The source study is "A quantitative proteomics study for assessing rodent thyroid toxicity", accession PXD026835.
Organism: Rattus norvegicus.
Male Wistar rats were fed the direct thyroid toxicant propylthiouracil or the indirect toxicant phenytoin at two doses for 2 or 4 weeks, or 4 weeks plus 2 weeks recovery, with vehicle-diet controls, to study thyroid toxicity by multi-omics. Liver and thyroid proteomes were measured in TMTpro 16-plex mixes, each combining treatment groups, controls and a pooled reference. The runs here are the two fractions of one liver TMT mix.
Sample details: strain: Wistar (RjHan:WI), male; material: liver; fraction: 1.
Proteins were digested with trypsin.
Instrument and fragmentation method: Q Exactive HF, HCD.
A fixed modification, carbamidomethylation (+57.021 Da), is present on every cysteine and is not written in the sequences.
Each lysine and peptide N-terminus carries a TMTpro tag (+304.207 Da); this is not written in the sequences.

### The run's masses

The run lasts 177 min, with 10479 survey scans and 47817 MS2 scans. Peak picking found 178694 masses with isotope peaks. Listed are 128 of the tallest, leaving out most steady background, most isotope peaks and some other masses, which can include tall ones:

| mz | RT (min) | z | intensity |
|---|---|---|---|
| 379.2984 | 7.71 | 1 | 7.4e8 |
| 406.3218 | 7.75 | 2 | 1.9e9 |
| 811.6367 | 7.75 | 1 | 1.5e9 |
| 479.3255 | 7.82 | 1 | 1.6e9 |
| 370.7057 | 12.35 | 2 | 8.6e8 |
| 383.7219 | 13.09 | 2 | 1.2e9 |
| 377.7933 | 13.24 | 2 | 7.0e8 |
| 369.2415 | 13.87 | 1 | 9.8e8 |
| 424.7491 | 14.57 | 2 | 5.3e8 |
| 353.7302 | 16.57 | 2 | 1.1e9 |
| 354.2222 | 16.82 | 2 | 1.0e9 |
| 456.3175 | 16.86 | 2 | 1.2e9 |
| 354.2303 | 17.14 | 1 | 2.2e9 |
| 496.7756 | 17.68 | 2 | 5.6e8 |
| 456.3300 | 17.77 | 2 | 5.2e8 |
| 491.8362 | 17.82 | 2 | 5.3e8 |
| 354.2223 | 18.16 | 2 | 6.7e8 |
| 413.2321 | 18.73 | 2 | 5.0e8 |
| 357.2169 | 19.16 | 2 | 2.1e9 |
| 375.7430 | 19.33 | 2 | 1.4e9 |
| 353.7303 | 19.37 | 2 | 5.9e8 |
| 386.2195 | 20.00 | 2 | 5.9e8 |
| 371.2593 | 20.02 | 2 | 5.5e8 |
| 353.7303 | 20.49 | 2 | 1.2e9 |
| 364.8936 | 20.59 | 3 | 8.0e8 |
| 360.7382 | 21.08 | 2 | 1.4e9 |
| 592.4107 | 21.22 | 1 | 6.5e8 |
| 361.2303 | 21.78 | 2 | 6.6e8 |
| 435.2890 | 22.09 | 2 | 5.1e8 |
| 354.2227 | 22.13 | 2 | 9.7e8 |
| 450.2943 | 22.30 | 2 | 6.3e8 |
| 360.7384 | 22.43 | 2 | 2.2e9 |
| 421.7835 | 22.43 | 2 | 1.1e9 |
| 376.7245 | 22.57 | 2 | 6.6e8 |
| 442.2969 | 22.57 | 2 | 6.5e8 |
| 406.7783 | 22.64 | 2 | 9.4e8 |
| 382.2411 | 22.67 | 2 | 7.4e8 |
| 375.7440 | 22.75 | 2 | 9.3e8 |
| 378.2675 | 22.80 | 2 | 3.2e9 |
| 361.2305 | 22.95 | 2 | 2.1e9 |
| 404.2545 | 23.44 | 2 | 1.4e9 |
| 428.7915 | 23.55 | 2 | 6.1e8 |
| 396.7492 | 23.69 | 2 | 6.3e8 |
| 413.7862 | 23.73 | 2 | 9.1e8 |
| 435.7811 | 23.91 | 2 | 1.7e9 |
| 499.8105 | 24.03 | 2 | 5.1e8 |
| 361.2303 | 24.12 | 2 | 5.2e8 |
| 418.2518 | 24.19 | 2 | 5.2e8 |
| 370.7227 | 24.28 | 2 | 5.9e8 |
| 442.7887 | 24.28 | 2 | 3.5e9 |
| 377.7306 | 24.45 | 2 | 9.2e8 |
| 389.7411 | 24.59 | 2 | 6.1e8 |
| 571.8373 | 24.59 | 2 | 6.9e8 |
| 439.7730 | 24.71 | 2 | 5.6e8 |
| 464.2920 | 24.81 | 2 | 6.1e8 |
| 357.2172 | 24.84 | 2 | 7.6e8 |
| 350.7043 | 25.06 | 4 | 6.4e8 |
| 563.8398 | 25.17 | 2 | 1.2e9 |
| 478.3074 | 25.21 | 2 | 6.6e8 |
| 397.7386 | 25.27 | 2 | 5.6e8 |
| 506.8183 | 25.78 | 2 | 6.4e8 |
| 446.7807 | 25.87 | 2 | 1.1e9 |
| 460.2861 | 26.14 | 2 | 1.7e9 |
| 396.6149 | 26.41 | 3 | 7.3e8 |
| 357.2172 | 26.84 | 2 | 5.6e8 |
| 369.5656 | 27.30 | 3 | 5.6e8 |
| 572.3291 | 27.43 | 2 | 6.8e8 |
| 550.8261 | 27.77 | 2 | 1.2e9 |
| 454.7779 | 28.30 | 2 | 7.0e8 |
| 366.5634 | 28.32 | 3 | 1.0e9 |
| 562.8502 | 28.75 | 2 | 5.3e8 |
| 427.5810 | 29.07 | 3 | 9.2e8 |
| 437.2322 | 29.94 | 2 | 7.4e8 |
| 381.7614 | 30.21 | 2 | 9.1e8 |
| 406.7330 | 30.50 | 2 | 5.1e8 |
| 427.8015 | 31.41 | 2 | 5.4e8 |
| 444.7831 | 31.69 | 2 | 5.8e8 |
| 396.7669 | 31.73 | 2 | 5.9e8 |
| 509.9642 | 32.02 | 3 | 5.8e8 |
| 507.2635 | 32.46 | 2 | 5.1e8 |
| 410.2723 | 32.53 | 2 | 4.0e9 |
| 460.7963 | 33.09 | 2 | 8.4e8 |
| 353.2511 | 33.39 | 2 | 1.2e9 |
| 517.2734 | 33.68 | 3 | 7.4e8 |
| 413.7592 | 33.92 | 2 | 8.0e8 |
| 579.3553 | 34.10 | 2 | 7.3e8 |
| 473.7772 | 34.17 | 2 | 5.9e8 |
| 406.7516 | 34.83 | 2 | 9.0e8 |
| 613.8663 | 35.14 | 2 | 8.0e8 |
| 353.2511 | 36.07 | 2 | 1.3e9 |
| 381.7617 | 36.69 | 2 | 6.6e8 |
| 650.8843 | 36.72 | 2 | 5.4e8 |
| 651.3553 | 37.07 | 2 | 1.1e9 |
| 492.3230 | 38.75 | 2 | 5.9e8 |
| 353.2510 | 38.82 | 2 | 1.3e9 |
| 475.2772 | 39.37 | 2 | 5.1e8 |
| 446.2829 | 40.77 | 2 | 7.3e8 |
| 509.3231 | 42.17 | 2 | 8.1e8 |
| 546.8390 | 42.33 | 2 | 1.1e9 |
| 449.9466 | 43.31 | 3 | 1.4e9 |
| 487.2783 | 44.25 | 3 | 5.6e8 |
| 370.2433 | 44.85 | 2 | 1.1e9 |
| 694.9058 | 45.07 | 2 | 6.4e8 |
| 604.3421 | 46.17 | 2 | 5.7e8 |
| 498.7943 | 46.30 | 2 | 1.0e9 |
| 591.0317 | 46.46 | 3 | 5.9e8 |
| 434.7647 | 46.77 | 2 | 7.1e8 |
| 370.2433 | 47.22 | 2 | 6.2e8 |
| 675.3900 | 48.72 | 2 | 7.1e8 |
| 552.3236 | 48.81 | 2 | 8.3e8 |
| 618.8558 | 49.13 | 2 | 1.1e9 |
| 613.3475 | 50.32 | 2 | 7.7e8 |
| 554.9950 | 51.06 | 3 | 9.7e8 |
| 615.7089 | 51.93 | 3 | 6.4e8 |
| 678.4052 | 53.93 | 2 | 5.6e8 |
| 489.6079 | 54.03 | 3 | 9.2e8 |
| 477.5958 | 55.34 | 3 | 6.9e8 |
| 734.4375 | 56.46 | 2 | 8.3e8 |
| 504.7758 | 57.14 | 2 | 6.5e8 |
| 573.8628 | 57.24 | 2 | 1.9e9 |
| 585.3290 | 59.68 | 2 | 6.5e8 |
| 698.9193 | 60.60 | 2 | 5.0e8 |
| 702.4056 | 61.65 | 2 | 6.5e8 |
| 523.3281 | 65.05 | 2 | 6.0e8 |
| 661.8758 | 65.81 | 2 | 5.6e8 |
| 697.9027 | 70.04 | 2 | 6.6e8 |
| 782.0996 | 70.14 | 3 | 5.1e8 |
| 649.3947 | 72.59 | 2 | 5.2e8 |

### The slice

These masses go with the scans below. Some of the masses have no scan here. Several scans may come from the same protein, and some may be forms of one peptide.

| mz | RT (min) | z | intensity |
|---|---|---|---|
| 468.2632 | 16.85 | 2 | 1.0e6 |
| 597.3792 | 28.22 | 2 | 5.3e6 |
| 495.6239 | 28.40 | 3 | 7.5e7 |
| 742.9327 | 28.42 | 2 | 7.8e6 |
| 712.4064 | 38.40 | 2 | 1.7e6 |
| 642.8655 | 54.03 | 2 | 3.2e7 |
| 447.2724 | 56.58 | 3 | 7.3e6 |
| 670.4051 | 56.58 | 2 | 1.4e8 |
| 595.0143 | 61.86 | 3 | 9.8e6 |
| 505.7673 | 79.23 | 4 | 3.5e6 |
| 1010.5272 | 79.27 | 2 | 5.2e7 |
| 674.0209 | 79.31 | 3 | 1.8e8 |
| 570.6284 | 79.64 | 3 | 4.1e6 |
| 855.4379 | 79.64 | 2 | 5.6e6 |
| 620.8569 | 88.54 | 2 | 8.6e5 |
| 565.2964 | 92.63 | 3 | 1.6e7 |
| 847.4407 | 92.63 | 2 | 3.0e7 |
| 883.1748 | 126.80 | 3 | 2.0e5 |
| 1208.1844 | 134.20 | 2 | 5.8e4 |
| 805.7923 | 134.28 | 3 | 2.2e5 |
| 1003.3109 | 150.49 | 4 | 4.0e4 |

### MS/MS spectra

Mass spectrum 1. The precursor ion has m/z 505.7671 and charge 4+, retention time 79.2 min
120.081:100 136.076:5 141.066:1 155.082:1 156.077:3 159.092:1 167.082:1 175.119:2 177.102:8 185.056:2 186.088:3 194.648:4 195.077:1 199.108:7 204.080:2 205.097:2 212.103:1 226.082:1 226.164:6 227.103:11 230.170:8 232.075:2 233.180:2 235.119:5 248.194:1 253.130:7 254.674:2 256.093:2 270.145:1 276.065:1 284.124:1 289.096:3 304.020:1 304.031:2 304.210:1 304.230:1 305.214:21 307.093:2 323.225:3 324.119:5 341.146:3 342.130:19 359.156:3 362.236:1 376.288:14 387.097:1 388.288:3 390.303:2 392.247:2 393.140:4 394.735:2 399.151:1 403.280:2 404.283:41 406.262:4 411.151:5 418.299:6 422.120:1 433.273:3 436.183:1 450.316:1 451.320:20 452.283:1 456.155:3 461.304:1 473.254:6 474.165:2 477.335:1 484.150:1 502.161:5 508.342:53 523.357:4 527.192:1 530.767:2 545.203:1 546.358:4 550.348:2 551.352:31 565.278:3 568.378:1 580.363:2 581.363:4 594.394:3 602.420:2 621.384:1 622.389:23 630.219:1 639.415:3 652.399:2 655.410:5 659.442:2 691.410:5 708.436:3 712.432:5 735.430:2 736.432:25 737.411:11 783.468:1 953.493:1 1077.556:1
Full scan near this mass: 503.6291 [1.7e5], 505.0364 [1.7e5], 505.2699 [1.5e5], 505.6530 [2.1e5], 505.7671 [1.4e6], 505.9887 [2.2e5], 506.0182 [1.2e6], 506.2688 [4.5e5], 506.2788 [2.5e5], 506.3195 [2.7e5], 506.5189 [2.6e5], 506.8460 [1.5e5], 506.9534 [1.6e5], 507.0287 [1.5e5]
Peak annotations: 120.081: imm. F; 177.102: internal-GF-CO; 186.088: internal-AN; 199.108: internal-PE-CO; 204.080: internal-CA-CO; 205.097: internal-GF; 212.103: internal-NP; 226.164: y1 2+; 227.103: internal-PE; 232.075: internal-CA; 254.674: y2 2+; 276.065: internal-DC; 289.096: internal-CAG; 305.214: intact tag; 324.119: internal-PED-H2O; 341.146: internal-NPE; 342.130: internal-PED; 376.288: a1; 404.283: b1; 451.320: y1; 502.161: internal-PEDC; 508.342: y2; 523.357: a2; 551.352: b2; 594.394: a3; 622.389: b3; 630.219: internal-PEDCAG; 655.410: y3; 708.436: a4; 712.432: y4; 736.432: b4; 783.468: y5; 1077.556: b7
Match: VFANPEDCAGFGK
Certainty: confident, 99%
Next best: none
Protein: Microsomal glutathione S-transferase 1 (Mgst1, P08011)

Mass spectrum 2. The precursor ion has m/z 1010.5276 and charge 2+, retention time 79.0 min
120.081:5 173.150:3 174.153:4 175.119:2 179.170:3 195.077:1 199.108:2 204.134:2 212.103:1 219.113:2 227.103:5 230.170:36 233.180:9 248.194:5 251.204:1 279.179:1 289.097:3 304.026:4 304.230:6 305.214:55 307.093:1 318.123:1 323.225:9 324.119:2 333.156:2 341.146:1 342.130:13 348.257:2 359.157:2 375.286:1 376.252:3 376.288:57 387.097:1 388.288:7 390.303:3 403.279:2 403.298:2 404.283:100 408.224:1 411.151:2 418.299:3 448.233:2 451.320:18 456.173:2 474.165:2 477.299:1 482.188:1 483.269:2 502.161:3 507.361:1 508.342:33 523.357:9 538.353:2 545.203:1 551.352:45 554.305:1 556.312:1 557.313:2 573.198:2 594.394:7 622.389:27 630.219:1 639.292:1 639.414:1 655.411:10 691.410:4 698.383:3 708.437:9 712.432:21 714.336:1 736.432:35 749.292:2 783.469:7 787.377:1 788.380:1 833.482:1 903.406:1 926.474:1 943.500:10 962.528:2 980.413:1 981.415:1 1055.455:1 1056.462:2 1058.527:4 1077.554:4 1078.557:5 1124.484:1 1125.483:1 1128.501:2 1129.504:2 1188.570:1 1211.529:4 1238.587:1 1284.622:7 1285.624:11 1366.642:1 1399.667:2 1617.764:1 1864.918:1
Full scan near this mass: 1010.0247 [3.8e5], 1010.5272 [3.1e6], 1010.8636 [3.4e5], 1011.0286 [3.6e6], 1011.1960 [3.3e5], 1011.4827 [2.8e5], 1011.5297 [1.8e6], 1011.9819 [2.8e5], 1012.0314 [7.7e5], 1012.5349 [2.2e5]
The same neutral mass as scan 1, at another charge and at about the same time. The peaks in common include scan 1's b3, b4, b7, y1, y2, y3, y4 and y5.
Peak annotations: 120.081: imm. F; 199.108: internal-PE-CO; 212.103: internal-NP; 219.113: internal-FA; 227.103: internal-PE; 289.097: internal-CAG; 305.214: intact tag; 324.119: internal-PED-H2O; 333.156: internal-FAN; 341.146: internal-NPE; 342.130: internal-PED; 376.288: a1; 404.283: b1; 451.320: y1; 456.173: internal-NPED; 502.161: internal-PEDC; 508.342: y2; 523.357: a2; 551.352: b2; 573.198: internal-PEDCA; 594.394: a3; 622.389: b3; 630.219: internal-PEDCAG; 655.411: y3; 708.437: a4; 712.432: y4; 736.432: b4; 783.469: y5; 833.482: b5; 926.474: y6-NH3; 943.500: y6; 962.528: b6; 1058.527: y7; 1077.554: b7; 1078.557: b7 iso1; 1284.622: y9
Match: VFANPEDCAGFGK
Certainty: confident, 99%
Next best: none
Protein: Microsomal glutathione S-transferase 1 (Mgst1, P08011)

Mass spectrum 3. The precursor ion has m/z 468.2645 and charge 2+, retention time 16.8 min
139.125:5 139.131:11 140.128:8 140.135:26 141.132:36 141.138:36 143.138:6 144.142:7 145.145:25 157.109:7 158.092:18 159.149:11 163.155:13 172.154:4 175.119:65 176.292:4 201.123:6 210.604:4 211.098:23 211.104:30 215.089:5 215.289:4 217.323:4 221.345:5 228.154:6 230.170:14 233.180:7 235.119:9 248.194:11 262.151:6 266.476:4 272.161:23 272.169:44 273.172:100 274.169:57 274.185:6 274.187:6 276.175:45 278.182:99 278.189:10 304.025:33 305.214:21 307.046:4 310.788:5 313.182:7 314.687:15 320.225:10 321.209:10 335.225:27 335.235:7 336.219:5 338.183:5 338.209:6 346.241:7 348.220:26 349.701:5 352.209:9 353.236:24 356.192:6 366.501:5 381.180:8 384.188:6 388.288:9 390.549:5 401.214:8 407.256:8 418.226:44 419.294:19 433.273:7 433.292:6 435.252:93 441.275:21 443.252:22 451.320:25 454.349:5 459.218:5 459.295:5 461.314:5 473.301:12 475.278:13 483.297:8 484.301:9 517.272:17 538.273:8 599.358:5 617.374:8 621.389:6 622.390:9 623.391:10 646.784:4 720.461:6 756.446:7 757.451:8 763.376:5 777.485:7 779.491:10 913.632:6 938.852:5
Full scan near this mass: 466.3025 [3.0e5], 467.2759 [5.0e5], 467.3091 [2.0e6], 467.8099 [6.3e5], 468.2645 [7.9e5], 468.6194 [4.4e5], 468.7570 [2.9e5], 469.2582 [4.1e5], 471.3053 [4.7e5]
Peak annotations: no ion series assigned
Match: none found

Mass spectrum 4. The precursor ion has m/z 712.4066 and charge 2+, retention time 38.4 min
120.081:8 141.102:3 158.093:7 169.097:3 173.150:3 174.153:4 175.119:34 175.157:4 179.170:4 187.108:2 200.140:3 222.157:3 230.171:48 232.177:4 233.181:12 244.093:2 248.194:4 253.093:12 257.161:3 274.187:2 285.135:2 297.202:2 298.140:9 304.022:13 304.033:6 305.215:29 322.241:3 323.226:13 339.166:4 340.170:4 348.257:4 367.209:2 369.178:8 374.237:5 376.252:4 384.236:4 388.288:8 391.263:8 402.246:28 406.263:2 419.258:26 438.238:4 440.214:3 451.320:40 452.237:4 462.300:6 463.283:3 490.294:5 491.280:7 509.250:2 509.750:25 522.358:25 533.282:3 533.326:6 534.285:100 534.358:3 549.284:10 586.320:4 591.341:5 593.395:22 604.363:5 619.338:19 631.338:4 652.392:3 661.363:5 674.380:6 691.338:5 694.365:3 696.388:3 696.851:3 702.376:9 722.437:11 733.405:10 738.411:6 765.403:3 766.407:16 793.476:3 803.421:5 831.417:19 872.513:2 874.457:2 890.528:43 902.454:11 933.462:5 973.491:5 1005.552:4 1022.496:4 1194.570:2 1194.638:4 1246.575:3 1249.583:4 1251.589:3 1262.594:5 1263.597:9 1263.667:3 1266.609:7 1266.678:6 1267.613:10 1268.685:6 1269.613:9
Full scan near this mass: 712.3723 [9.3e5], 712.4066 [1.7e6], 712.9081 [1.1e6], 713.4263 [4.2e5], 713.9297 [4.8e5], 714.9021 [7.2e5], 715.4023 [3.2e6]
Peak annotations: 298.140: internal-PAE; 305.215: intact tag; 369.178: internal-PAEA; 391.263: a1; 419.258: b1; 440.214: internal-PAEAA; 451.320: y1; 522.358: y2; 534.285: b2; 593.395: y3; 631.338: b3; 674.380: a4; 702.376: b4; 722.437: y4; 793.476: y5; 803.421: a5; 831.417: b5; 872.513: y6-H2O; 874.457: a6; 890.528: y6; 902.454: b6; 973.491: b7; 1005.552: y7
Match: NDPAEAAK
Certainty: confident, 99%
Next best: none
Protein: Major vault protein (Mvp, Q62667)

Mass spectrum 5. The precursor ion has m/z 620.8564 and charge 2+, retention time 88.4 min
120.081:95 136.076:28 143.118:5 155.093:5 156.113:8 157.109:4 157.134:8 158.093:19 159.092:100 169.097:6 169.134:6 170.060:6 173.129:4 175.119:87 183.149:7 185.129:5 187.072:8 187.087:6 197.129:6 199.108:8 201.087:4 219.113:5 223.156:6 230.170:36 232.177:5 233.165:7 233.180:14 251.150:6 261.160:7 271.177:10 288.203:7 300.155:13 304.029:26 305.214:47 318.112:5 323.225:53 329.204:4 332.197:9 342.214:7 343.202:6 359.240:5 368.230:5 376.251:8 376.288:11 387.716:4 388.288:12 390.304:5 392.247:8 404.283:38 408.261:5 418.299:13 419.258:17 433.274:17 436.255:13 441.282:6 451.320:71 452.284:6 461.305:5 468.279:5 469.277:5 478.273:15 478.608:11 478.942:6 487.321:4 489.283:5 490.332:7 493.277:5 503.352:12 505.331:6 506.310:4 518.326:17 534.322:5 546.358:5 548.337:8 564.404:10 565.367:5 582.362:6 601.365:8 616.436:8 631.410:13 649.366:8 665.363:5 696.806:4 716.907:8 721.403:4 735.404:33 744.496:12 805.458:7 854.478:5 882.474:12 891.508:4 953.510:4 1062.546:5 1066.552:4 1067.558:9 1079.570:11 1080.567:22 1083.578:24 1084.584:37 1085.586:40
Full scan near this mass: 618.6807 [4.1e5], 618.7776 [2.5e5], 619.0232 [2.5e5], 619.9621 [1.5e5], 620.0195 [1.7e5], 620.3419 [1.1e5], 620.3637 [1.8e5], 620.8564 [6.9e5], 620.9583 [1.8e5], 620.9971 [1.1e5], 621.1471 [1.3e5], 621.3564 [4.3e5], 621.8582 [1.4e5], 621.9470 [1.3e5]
Peak annotations: 120.081: imm. F; 157.109: y1-H2O; 158.093: y1-NH3; 175.119: y1; 271.177: y2-NH3; 288.203: y2; 300.155: internal-GEL; 305.214: intact tag; 332.197: internal-LFA; 342.214: y3-NH3; 359.240: y3; 408.261: a1; 436.255: b1; 489.283: y4-NH3; 493.277: b2; 506.310: y4; 735.404: b4; 805.458: y7; 854.478: a5; 882.474: b5; 953.510: b6
Match: MGELFALR
Certainty: confident, 99%
Next best: none
Protein: DUF155 domain-containing protein (Rmnd1, Q1W176)

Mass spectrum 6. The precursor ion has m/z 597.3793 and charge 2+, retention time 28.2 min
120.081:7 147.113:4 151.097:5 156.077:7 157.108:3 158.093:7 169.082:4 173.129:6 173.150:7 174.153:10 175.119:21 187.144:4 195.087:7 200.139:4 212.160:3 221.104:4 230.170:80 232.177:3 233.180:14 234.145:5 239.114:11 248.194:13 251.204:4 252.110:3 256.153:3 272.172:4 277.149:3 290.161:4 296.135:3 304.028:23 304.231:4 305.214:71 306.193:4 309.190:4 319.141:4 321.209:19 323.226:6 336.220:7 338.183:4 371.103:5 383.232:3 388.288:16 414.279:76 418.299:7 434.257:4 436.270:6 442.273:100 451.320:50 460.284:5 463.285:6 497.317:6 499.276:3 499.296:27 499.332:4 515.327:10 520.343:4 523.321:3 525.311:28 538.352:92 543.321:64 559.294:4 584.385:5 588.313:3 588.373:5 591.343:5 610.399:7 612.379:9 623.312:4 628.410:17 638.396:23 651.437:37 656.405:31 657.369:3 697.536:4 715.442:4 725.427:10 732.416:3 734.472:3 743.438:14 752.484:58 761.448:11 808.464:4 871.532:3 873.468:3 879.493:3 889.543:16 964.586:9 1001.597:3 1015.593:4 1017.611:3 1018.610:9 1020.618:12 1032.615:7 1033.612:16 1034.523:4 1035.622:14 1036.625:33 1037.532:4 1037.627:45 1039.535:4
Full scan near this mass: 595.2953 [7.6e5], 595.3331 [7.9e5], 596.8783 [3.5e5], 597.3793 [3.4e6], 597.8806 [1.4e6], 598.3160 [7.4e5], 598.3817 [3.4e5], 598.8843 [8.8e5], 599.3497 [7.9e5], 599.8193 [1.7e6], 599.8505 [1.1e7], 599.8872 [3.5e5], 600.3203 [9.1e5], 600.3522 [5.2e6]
Peak annotations: no ion series assigned
Match: no peptide assigned

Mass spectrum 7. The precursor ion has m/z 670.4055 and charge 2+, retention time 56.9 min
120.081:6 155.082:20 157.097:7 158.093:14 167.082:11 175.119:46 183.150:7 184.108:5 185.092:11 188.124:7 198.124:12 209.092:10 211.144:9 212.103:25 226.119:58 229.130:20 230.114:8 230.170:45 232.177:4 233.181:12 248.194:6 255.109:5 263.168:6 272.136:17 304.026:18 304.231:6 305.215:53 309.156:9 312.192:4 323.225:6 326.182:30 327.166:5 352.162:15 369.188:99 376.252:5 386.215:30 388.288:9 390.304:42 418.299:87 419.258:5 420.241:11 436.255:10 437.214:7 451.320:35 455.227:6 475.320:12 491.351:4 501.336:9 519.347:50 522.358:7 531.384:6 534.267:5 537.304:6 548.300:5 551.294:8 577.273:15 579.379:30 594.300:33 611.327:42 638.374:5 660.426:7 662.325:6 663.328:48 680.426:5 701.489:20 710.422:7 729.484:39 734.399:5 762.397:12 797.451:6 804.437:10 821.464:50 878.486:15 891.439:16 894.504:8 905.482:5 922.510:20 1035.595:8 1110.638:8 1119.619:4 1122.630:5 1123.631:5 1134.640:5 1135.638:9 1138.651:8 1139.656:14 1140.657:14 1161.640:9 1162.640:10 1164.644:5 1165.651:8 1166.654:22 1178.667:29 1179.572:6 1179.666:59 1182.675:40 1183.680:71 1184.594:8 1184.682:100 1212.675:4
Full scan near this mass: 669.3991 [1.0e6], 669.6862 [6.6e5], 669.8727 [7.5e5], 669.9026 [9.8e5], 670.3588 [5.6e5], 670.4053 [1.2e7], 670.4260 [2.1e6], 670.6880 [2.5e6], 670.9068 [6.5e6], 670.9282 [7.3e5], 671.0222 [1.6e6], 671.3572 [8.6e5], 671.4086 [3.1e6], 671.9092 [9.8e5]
Peak annotations: 158.093: y1-NH3; 175.119: y1; 272.136: y2-NH3; 305.215: intact tag; 312.192: internal-TPL; 369.188: y3-NH3; 386.215: y3; 390.304: a1; 418.299: b1; 436.255: internal-PLPQ; 437.214: internal-PQPN; 491.351: a2; 501.336: b2-H2O; 519.347: b2; 594.300: y5-NH3; 611.327: y5; 701.489: a4; 729.484: b4; 804.437: y7-NH3; 821.464: y7; 905.482: y8-NH3; 922.510: y8
Match: LTPLPQPNR
Certainty: confident, 98%
Next best: none
Protein: Microsomal glutathione S-transferase 1 (Mgst1, P08011)

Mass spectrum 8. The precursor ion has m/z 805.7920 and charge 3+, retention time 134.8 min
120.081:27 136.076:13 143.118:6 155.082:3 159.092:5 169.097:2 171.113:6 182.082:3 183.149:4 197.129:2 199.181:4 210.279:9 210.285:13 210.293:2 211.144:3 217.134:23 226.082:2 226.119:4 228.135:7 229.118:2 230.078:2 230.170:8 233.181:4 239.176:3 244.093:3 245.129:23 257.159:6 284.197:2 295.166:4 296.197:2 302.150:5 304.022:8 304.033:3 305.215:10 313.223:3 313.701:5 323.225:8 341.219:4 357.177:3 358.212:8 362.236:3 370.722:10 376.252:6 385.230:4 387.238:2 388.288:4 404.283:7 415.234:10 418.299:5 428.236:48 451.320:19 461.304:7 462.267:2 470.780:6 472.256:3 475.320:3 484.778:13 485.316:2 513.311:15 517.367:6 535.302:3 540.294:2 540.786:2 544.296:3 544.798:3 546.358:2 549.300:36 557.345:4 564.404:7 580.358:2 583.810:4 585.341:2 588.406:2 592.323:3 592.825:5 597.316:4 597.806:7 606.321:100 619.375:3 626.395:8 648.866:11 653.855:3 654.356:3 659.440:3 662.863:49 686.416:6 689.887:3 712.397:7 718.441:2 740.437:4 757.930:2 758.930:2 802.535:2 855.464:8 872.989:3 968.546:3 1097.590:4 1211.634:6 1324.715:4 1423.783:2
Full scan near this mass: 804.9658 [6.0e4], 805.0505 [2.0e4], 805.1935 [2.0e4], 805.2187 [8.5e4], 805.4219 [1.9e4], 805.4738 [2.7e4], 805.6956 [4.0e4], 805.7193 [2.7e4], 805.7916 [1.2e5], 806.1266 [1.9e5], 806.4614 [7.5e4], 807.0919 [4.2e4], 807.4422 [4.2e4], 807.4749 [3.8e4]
Peak annotations: 120.081: imm. F; 136.076: imm. Y; 143.118: internal-LG-CO; 171.113: internal-LG; 182.082: y1; 197.129: internal-VP; 217.134: internal-PF-CO; 226.082: internal-EN-H2O; 228.135: internal-LN; 229.118: internal-DL; 230.078: internal-ND; 244.093: internal-EN; 245.129: internal-PF; 257.159: b2 2+; 284.197: internal-LGI; 295.166: y2; 305.215: intact tag; 313.701: b3 2+; 341.219: internal-LGIG; 357.177: internal-LEN; 358.212: internal-PFL; 370.722: b4 2+; 376.252: b1; 415.234: internal-PFLG; 428.236: b5 2+; 484.778: b6 2+; 485.316: a2; 513.311: b2; 540.294: b7-H2O 2+; 540.786: b7-NH3 2+; 549.300: b7 2+; 585.341: internal-PFLGIG; 597.316: b8-H2O 2+; 597.806: b8-NH3 2+; 606.321: b8 2+; 626.395: b3; 653.855: b9-H2O 2+; 654.356: b9-NH3 2+; 662.863: b9 2+; 712.397: b10 2+; 740.437: b4; 855.464: b5; 968.546: b6; 1097.590: b7; 1211.634: b8; 1324.715: b9; 1423.783: b10
Match: AHLNDLENIVPFLGIGLLY
Certainty: confident, 99%
Next best: none
Protein: Microsomal glutathione S-transferase 1 (Mgst1, P08011)

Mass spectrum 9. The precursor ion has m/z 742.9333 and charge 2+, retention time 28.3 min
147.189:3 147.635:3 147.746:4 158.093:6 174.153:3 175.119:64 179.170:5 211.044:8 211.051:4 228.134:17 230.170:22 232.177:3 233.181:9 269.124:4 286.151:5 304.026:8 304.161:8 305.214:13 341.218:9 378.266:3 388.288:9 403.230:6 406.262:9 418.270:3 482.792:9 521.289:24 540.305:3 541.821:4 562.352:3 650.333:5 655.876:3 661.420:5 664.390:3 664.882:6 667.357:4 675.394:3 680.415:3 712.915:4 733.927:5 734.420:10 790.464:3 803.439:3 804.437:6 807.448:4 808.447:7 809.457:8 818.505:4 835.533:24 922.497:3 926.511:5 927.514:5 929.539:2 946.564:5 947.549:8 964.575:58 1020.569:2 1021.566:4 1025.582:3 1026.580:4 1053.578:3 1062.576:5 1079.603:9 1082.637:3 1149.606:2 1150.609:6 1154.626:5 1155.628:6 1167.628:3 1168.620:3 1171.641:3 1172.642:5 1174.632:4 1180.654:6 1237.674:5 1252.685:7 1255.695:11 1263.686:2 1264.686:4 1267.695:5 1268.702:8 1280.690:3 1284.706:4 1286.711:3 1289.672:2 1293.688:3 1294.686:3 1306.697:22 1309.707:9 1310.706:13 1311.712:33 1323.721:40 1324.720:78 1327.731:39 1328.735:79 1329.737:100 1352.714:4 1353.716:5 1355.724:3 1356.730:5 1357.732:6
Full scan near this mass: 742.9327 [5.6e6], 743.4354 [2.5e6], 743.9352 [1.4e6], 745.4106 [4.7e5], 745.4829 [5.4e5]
Peak annotations: 158.093: y1-NH3; 175.119: y1; 286.151: y2-H2O; 304.161: y2; 305.214: intact tag; 378.266: a1; 403.230: y3; 406.262: b1; 418.270: y4 2+; 482.792: y5 2+; 521.289: b2; 540.305: y6 2+; 541.821: b4 2+; 650.333: b3; 655.876: b6 2+; 661.420: internal-EKV; 733.927: p-H2O 2+; 734.420: p-NH3 2+; 790.464: internal-EKVE; 818.505: y4-NH3; 835.533: y4; 946.564: y5-H2O; 947.549: y5-NH3; 964.575: y5; 1062.576: y6-NH3; 1079.603: y6; 1082.637: b4
Match: TDEKVER
Certainty: confident, 99%
Next best: none
Protein: Microsomal glutathione S-transferase 1 (Mgst1, P08011)

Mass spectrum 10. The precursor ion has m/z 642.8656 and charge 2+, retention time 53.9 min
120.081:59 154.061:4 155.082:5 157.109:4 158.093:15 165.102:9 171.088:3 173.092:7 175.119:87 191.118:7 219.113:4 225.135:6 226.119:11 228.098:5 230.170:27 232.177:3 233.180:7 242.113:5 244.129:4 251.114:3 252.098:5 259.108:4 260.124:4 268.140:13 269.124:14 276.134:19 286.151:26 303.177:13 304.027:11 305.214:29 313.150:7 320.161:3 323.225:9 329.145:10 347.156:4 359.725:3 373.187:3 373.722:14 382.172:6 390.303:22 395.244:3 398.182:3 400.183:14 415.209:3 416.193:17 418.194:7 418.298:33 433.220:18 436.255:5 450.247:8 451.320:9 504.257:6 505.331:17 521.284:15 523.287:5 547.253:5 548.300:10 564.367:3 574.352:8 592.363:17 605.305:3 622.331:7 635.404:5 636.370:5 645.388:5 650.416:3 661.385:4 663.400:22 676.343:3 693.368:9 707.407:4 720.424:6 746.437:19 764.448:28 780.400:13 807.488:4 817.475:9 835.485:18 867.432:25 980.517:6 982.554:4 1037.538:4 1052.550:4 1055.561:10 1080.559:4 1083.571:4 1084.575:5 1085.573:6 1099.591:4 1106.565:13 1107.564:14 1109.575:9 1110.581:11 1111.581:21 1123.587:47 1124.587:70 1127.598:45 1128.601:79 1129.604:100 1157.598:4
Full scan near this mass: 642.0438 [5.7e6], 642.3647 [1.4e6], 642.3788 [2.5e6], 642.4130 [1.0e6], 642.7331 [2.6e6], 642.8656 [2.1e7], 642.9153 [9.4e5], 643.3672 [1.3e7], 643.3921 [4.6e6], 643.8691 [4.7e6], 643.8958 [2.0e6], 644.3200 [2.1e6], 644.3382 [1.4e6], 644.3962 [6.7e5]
Peak annotations: 120.081: imm. F; 157.109: y1-H2O; 158.093: y1-NH3; 175.119: y1; 226.119: internal-ATA-H2O; 242.113: internal-SAT-H2O; 244.129: internal-ATA; 260.124: internal-SAT; 286.151: y2-NH3; 303.177: y2; 305.214: intact tag; 320.161: internal-TAF; 347.156: internal-SSAT; 390.303: a1; 418.298: b1; 433.220: y3-NH3; 450.247: y3; 504.257: y4-NH3; 505.331: b2; 521.284: y4; 564.367: a3; 574.352: b3-H2O; 592.363: b3; 605.305: y5-NH3; 622.331: y5; 635.404: a4; 645.388: b4-H2O; 663.400: b4; 676.343: y6-NH3; 693.368: y6; 746.437: b5-H2O; 764.448: b5; 780.400: y7; 807.488: a6; 817.475: b6-H2O; 835.485: b6; 867.432: y8; 982.554: b7
Match: LSSATAFQR
Certainty: confident, 99%
Next best: none
Protein: Microsomal glutathione S-transferase 1 (Mgst1, P08011)

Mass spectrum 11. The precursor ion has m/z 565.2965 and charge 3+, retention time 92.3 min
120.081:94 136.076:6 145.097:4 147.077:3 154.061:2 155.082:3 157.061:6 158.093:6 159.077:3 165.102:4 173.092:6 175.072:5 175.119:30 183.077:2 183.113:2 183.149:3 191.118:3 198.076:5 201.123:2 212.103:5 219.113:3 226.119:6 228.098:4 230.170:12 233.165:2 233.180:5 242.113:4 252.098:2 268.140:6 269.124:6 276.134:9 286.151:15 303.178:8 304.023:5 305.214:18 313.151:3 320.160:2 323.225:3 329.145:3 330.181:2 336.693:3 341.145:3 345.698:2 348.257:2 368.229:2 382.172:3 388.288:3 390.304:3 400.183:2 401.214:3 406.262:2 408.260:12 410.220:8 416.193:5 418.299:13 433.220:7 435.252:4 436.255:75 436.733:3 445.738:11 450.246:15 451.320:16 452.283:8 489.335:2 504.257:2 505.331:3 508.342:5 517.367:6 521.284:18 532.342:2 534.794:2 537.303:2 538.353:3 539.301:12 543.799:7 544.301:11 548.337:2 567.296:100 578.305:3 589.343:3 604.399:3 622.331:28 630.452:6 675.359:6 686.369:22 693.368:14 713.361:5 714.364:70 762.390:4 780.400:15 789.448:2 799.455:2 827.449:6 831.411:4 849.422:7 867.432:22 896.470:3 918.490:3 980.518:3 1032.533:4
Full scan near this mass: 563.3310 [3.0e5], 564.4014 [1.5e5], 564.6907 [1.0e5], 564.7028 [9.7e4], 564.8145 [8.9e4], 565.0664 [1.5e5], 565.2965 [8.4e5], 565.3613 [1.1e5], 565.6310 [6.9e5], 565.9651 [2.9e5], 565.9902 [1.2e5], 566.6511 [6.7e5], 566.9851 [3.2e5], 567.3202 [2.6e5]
Compared with scan 10, the neutral mass is about 409.15 Da heavier. Recurring here: that scan's y1, y2, y3, y4, y5, y6, y7 and y8. Moved by the same mass: that scan's b1 to 827.449 (b4 here).
Peak annotations: 120.081: imm. F; 145.097: internal-AT-CO; 147.077: internal-SS-CO; 155.082: internal-AT-H2O; 157.061: internal-SS-H2O; 158.093: y1-NH3; 159.077: internal-SA; 173.092: internal-AT; 175.072: internal-SS; 175.119: y1; 183.113: internal-LS-H2O; 191.118: internal-AF-CO; 201.123: internal-LS; 219.113: internal-AF; 276.134: internal-FQ; 286.151: y2-NH3; 303.178: y2; 305.214: intact tag; 320.160: internal-TAF; 408.260: a1; 433.220: y3-NH3; 436.255: b1; 450.246: y3; 504.257: y4-NH3; 521.284: y4; 539.301: a2; 567.296: b2; 622.331: y5; 675.359: y6-H2O; 686.369: a3; 693.368: y6; 714.364: b3; 762.390: y7-H2O; 780.400: y7; 799.455: a4; 827.449: b4; 849.422: y8-H2O; 867.432: y8; 896.470: b5-H2O; 980.518: y9
Match: MMFLSSATAFQR
Certainty: confident, 99%
Next best: none
Protein: Microsomal glutathione S-transferase 1 (Mgst1, P08011)

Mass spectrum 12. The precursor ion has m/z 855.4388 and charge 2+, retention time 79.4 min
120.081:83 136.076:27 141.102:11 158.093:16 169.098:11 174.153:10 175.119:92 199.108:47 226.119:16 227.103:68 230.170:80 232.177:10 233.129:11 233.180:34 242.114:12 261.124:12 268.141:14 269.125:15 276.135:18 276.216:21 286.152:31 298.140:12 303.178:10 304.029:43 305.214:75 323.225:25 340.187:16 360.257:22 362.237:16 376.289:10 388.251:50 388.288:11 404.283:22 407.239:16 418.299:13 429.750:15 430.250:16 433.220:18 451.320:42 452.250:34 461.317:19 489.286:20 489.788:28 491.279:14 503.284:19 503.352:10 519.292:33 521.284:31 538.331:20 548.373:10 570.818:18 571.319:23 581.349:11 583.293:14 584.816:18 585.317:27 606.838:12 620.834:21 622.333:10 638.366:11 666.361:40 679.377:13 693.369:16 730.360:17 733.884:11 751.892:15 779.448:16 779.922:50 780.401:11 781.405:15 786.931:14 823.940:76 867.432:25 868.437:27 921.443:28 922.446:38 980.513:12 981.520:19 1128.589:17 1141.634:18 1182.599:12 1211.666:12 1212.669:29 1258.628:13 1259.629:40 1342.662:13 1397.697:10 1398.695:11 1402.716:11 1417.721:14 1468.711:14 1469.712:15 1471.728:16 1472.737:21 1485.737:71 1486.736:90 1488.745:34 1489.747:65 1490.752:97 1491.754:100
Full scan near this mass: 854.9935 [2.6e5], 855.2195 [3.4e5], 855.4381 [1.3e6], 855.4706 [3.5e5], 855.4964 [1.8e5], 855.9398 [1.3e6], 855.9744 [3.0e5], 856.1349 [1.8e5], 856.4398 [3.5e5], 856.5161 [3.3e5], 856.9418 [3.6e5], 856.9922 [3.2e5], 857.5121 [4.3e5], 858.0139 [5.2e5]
Relative to scan 11, the neutral mass is about 16.00 Da heavier. Recurring here: scan 11's y1, y2, y4, y5, y6, y7, y8 and y9. Shifted by that mass: that scan's b1 to 452.250, b2 to 583.293, b3 to 730.360.
Peak annotations: 120.081: imm. F; 158.093: y1-NH3; 175.119: y1; 286.152: y2-NH3; 303.178: y2; 305.214: intact tag; 433.220: y3-NH3; 452.250: b1; 519.292: b2-CH4SO; 521.284: y4; 583.293: b2; 622.333: y5; 666.361: b3-CH4SO; 693.369: y6; 730.360: b3; 779.448: b4-CH4SO; 780.401: y7; 867.432: y8; 868.437: y8 iso1; 980.513: y9; 1258.628: y11
Match: M[Oxidation]MFLSSATAFQR
Certainty: confident, 99%
Next best: none
Protein: Microsomal glutathione S-transferase 1 (Mgst1, P08011)

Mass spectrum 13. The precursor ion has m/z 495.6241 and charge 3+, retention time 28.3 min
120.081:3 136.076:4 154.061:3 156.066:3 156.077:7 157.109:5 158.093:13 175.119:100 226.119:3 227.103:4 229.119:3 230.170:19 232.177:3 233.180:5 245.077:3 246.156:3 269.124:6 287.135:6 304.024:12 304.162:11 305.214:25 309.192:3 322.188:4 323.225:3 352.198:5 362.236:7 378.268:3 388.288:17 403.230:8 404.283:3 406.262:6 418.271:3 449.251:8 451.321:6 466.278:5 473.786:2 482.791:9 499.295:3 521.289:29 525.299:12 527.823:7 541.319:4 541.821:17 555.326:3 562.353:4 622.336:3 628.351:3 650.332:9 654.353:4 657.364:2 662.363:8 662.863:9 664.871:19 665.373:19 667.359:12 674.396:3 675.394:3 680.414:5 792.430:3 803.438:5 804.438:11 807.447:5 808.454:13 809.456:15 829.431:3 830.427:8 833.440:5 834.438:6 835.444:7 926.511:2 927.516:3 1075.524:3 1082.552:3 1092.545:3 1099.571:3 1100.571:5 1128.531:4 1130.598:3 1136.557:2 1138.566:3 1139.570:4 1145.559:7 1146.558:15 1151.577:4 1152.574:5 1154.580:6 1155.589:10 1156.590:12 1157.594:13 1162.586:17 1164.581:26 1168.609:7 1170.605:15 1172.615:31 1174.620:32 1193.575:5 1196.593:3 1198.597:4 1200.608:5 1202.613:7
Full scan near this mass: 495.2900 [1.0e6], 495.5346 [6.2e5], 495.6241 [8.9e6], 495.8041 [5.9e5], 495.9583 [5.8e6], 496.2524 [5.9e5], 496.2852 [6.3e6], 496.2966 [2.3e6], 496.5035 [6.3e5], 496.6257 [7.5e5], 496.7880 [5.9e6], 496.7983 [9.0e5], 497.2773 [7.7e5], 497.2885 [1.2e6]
Same neutral mass as scan 9, in a different charge state and at about the same time. Shared peaks include scan 9's b2, b3, b4 2+, y1, y2, y3, y4 2+ and y5 2+.
Peak annotations: 157.109: y1-H2O; 158.093: y1-NH3; 175.119: y1; 287.135: y2-NH3; 304.162: y2; 305.214: intact tag; 378.268: a1; 403.230: y3; 406.262: b1; 418.271: y4 2+; 473.786: y5-H2O 2+; 482.791: y5 2+; 521.289: b2; 541.821: b4 2+; 622.336: a3; 650.332: b3
Match: TDEKVER
Certainty: confident, 99%
Next best: none
Protein: Microsomal glutathione S-transferase 1 (Mgst1, P08011)

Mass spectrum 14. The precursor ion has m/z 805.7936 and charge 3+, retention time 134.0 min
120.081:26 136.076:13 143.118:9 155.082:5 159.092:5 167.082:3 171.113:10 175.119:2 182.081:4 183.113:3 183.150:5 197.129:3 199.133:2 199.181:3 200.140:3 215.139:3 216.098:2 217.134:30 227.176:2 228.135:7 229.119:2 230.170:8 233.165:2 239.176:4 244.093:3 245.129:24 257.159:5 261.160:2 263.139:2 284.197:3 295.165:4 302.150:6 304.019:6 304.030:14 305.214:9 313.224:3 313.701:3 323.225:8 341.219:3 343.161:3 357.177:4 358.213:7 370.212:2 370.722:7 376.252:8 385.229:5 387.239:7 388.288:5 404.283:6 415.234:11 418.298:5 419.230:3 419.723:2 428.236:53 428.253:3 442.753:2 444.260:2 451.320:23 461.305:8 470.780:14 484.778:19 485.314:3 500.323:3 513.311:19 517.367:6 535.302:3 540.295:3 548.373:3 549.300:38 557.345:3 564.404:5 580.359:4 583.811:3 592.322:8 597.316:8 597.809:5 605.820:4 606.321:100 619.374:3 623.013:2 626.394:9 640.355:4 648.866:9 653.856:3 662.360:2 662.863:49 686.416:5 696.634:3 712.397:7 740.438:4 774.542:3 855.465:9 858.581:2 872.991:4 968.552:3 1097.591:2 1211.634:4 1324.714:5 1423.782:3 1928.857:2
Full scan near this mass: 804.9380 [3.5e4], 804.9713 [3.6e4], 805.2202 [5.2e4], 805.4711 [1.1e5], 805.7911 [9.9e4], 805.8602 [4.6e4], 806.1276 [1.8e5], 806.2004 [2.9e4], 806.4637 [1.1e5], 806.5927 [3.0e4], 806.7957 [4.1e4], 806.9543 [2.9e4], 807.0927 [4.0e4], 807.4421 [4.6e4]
Same precursor as scan 8. Shared peaks include that scan's b8, b8 2+, b9, b9 2+, b10, b10 2+, y1 and y2.
Peak annotations: 120.081: imm. F; 136.076: imm. Y; 143.118: internal-LG-CO; 171.113: internal-LG; 182.081: y1; 197.129: internal-VP; 199.181: internal-LL-CO; 200.140: internal-LN-CO; 216.098: internal-EN-CO; 217.134: internal-PF-CO; 227.176: internal-LL; 228.135: internal-LN; 229.119: internal-DL; 233.165: internal-FL-CO; 244.093: internal-EN; 245.129: internal-PF; 257.159: b2 2+; 261.160: internal-FL; 284.197: internal-LGI; 295.165: y2; 305.214: intact tag; 313.701: b3 2+; 341.219: internal-LGIG; 343.161: internal-LND; 357.177: internal-LEN; 358.213: internal-PFL; 370.722: b4 2+; 376.252: b1; 415.234: internal-PFLG; 419.230: b5-H2O 2+; 419.723: b5-NH3 2+; 428.236: b5 2+; 484.778: b6 2+; 485.314: a2; 513.311: b2; 540.295: b7-H2O 2+; 549.300: b7 2+; 597.316: b8-H2O 2+; 597.809: b8-NH3 2+; 606.321: b8 2+; 626.394: b3; 653.856: b9-H2O 2+; 662.863: b9 2+; 712.397: b10 2+; 740.438: b4; 855.465: b5; 968.552: b6; 1097.591: b7; 1211.634: b8; 1324.714: b9; 1423.782: b10
Match: AHLNDLENIVPFLGIGLLY
Certainty: confident, 99%
Next best: none
Protein: Microsomal glutathione S-transferase 1 (Mgst1, P08011)

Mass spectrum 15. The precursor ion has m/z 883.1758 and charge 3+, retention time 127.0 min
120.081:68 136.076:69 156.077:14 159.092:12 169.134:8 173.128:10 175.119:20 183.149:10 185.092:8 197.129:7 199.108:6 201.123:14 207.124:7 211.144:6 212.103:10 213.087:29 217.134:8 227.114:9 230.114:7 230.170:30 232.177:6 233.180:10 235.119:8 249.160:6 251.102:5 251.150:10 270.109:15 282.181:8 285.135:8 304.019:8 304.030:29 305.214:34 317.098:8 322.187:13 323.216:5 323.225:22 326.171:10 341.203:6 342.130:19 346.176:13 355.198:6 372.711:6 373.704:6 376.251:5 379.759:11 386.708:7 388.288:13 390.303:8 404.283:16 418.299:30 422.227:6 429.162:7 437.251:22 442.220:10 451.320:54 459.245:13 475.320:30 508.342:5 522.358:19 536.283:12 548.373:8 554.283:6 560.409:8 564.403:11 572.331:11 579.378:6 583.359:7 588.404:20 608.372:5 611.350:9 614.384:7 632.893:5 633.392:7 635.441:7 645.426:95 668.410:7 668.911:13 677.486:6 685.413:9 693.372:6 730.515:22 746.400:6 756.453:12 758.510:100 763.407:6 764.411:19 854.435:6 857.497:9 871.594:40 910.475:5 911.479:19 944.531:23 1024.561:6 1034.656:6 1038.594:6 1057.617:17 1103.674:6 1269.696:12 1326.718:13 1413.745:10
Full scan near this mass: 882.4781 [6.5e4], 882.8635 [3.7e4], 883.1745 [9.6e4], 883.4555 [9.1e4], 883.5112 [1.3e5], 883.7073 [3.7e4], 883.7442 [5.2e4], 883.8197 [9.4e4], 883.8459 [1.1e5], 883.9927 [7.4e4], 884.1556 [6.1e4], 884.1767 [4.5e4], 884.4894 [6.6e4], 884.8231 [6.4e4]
Peak annotations: 120.081: imm. F; 136.076: imm. Y; 173.128: internal-SL-CO; 175.119: y1; 185.092: internal-PD-CO; 201.123: internal-SL; 213.087: internal-PD; 251.102: internal-YS; 251.150: internal-IH; 270.109: internal-GPD; 285.135: internal-HF; 305.214: intact tag; 322.187: y2; 326.171: internal-PDL; 355.198: internal-LSGP; 390.303: a1; 418.299: b1; 442.220: y3-NH3; 459.245: y3; 475.320: b2; 560.409: a3; 572.331: y4; 588.404: b3; 645.426: b4; 685.413: y5; 730.515: a5; 756.453: y6; 758.510: b5; 857.497: y7; 871.594: b6; 944.531: y8; 1034.656: b7; 1057.617: y9; 1103.674: b8-H2O; 1269.696: y11; 1326.718: y12; 1413.745: y13
Match: LGIGLLYSLSGPDLSTALIHFR
Certainty: confident, 99%
Next best: none
Protein: Microsomal glutathione S-transferase 1 (Mgst1, P08011)

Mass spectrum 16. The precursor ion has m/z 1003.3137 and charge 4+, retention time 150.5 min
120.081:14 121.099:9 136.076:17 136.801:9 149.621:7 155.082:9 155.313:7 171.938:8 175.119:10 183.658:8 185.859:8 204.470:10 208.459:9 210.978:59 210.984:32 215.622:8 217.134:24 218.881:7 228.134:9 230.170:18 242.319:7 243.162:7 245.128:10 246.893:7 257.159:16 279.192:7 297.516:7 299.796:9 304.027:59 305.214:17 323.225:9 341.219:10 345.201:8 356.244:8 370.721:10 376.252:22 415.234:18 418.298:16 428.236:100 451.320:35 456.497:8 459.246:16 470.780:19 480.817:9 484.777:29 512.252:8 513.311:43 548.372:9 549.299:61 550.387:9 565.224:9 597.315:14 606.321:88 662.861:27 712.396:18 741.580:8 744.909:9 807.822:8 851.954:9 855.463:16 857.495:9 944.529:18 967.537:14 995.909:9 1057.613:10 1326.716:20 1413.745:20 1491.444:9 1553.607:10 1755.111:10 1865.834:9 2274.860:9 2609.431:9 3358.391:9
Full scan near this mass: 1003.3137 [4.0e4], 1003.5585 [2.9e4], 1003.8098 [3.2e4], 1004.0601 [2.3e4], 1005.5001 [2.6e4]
Against scan 15, this peptide measures about 1362.72 Da heavier. Recurring here: scan 15's y1, y3, y7, y8, y9, y12 and y13.
Peak annotations: 120.081: imm. F; 136.076: imm. Y; 155.082: internal-GP; 175.119: y1; 217.134: internal-PF-CO; 228.134: internal-LN; 245.128: internal-PF; 257.159: b2 2+; 305.214: intact tag; 341.219: internal-LGIG; 370.721: b4 2+; 376.252: b1; 415.234: internal-PFLG; 428.236: b5 2+; 459.246: y3; 484.777: b6 2+; 513.311: b2; 549.299: b7 2+; 597.315: b8-H2O 2+; 606.321: b8 2+; 662.861: b9 2+; 712.396: b10 2+; 855.463: b5; 857.495: y7; 944.529: y8; 967.537: b15-NH3 2+; 1057.613: y9; 1326.716: y12; 1413.745: y13
Match: AHLNDLENIVPFLGIGLLYSLSGPDLSTALIHFR
Certainty: fairly confident, 90%
Next best: none
Protein: Microsomal glutathione S-transferase 1 (Mgst1, P08011)

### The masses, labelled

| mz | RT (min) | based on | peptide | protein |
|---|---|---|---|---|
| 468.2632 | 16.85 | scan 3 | unknown | - |
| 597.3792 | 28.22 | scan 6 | unknown | - |
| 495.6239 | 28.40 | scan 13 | TDEKVER | Mgst1 |
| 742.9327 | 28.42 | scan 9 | TDEKVER | Mgst1 |
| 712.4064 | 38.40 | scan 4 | NDPAEAAK | Mvp |
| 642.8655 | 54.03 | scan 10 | LSSATAFQR | Mgst1 |
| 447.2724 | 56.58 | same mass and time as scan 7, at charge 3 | LTPLPQPNR | Mgst1 |
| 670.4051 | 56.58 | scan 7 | LTPLPQPNR | Mgst1 |
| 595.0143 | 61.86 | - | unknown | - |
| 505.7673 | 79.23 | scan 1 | VFANPEDCAGFGK | Mgst1 |
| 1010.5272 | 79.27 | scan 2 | VFANPEDCAGFGK | Mgst1 |
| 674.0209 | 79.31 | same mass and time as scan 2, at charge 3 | VFANPEDCAGFGK | Mgst1 |
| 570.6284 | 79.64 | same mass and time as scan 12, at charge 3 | M[Oxidation]MFLSSATAFQR | Mgst1 |
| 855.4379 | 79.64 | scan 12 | M[Oxidation]MFLSSATAFQR | Mgst1 |
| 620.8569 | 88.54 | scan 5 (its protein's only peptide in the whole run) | MGELFALR | Rmnd1 (rests on one peptide) |
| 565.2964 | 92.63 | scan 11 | MMFLSSATAFQR | Mgst1 |
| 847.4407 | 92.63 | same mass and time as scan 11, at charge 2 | MMFLSSATAFQR | Mgst1 |
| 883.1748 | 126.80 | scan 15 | LGIGLLYSLSGPDLSTALIHFR | Mgst1 |
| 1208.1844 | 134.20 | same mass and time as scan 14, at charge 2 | AHLNDLENIVPFLGIGLLY | Mgst1 |
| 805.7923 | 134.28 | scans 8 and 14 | AHLNDLENIVPFLGIGLLY | Mgst1 |
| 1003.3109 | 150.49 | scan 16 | AHLNDLENIVPFLGIGLLYSLSGPDLSTALIHFR | Mgst1 |

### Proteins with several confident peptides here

- Scans 1, 2, 7, 8, 9, 10, 11, 12, 13, 14, 15 and 16: 8 peptides of Microsomal glutathione S-transferase 1 (Mgst1, P08011). These scans cover residues 27-38, 43-55, 65-71, 75-108 and 122-130 of its 155 residues.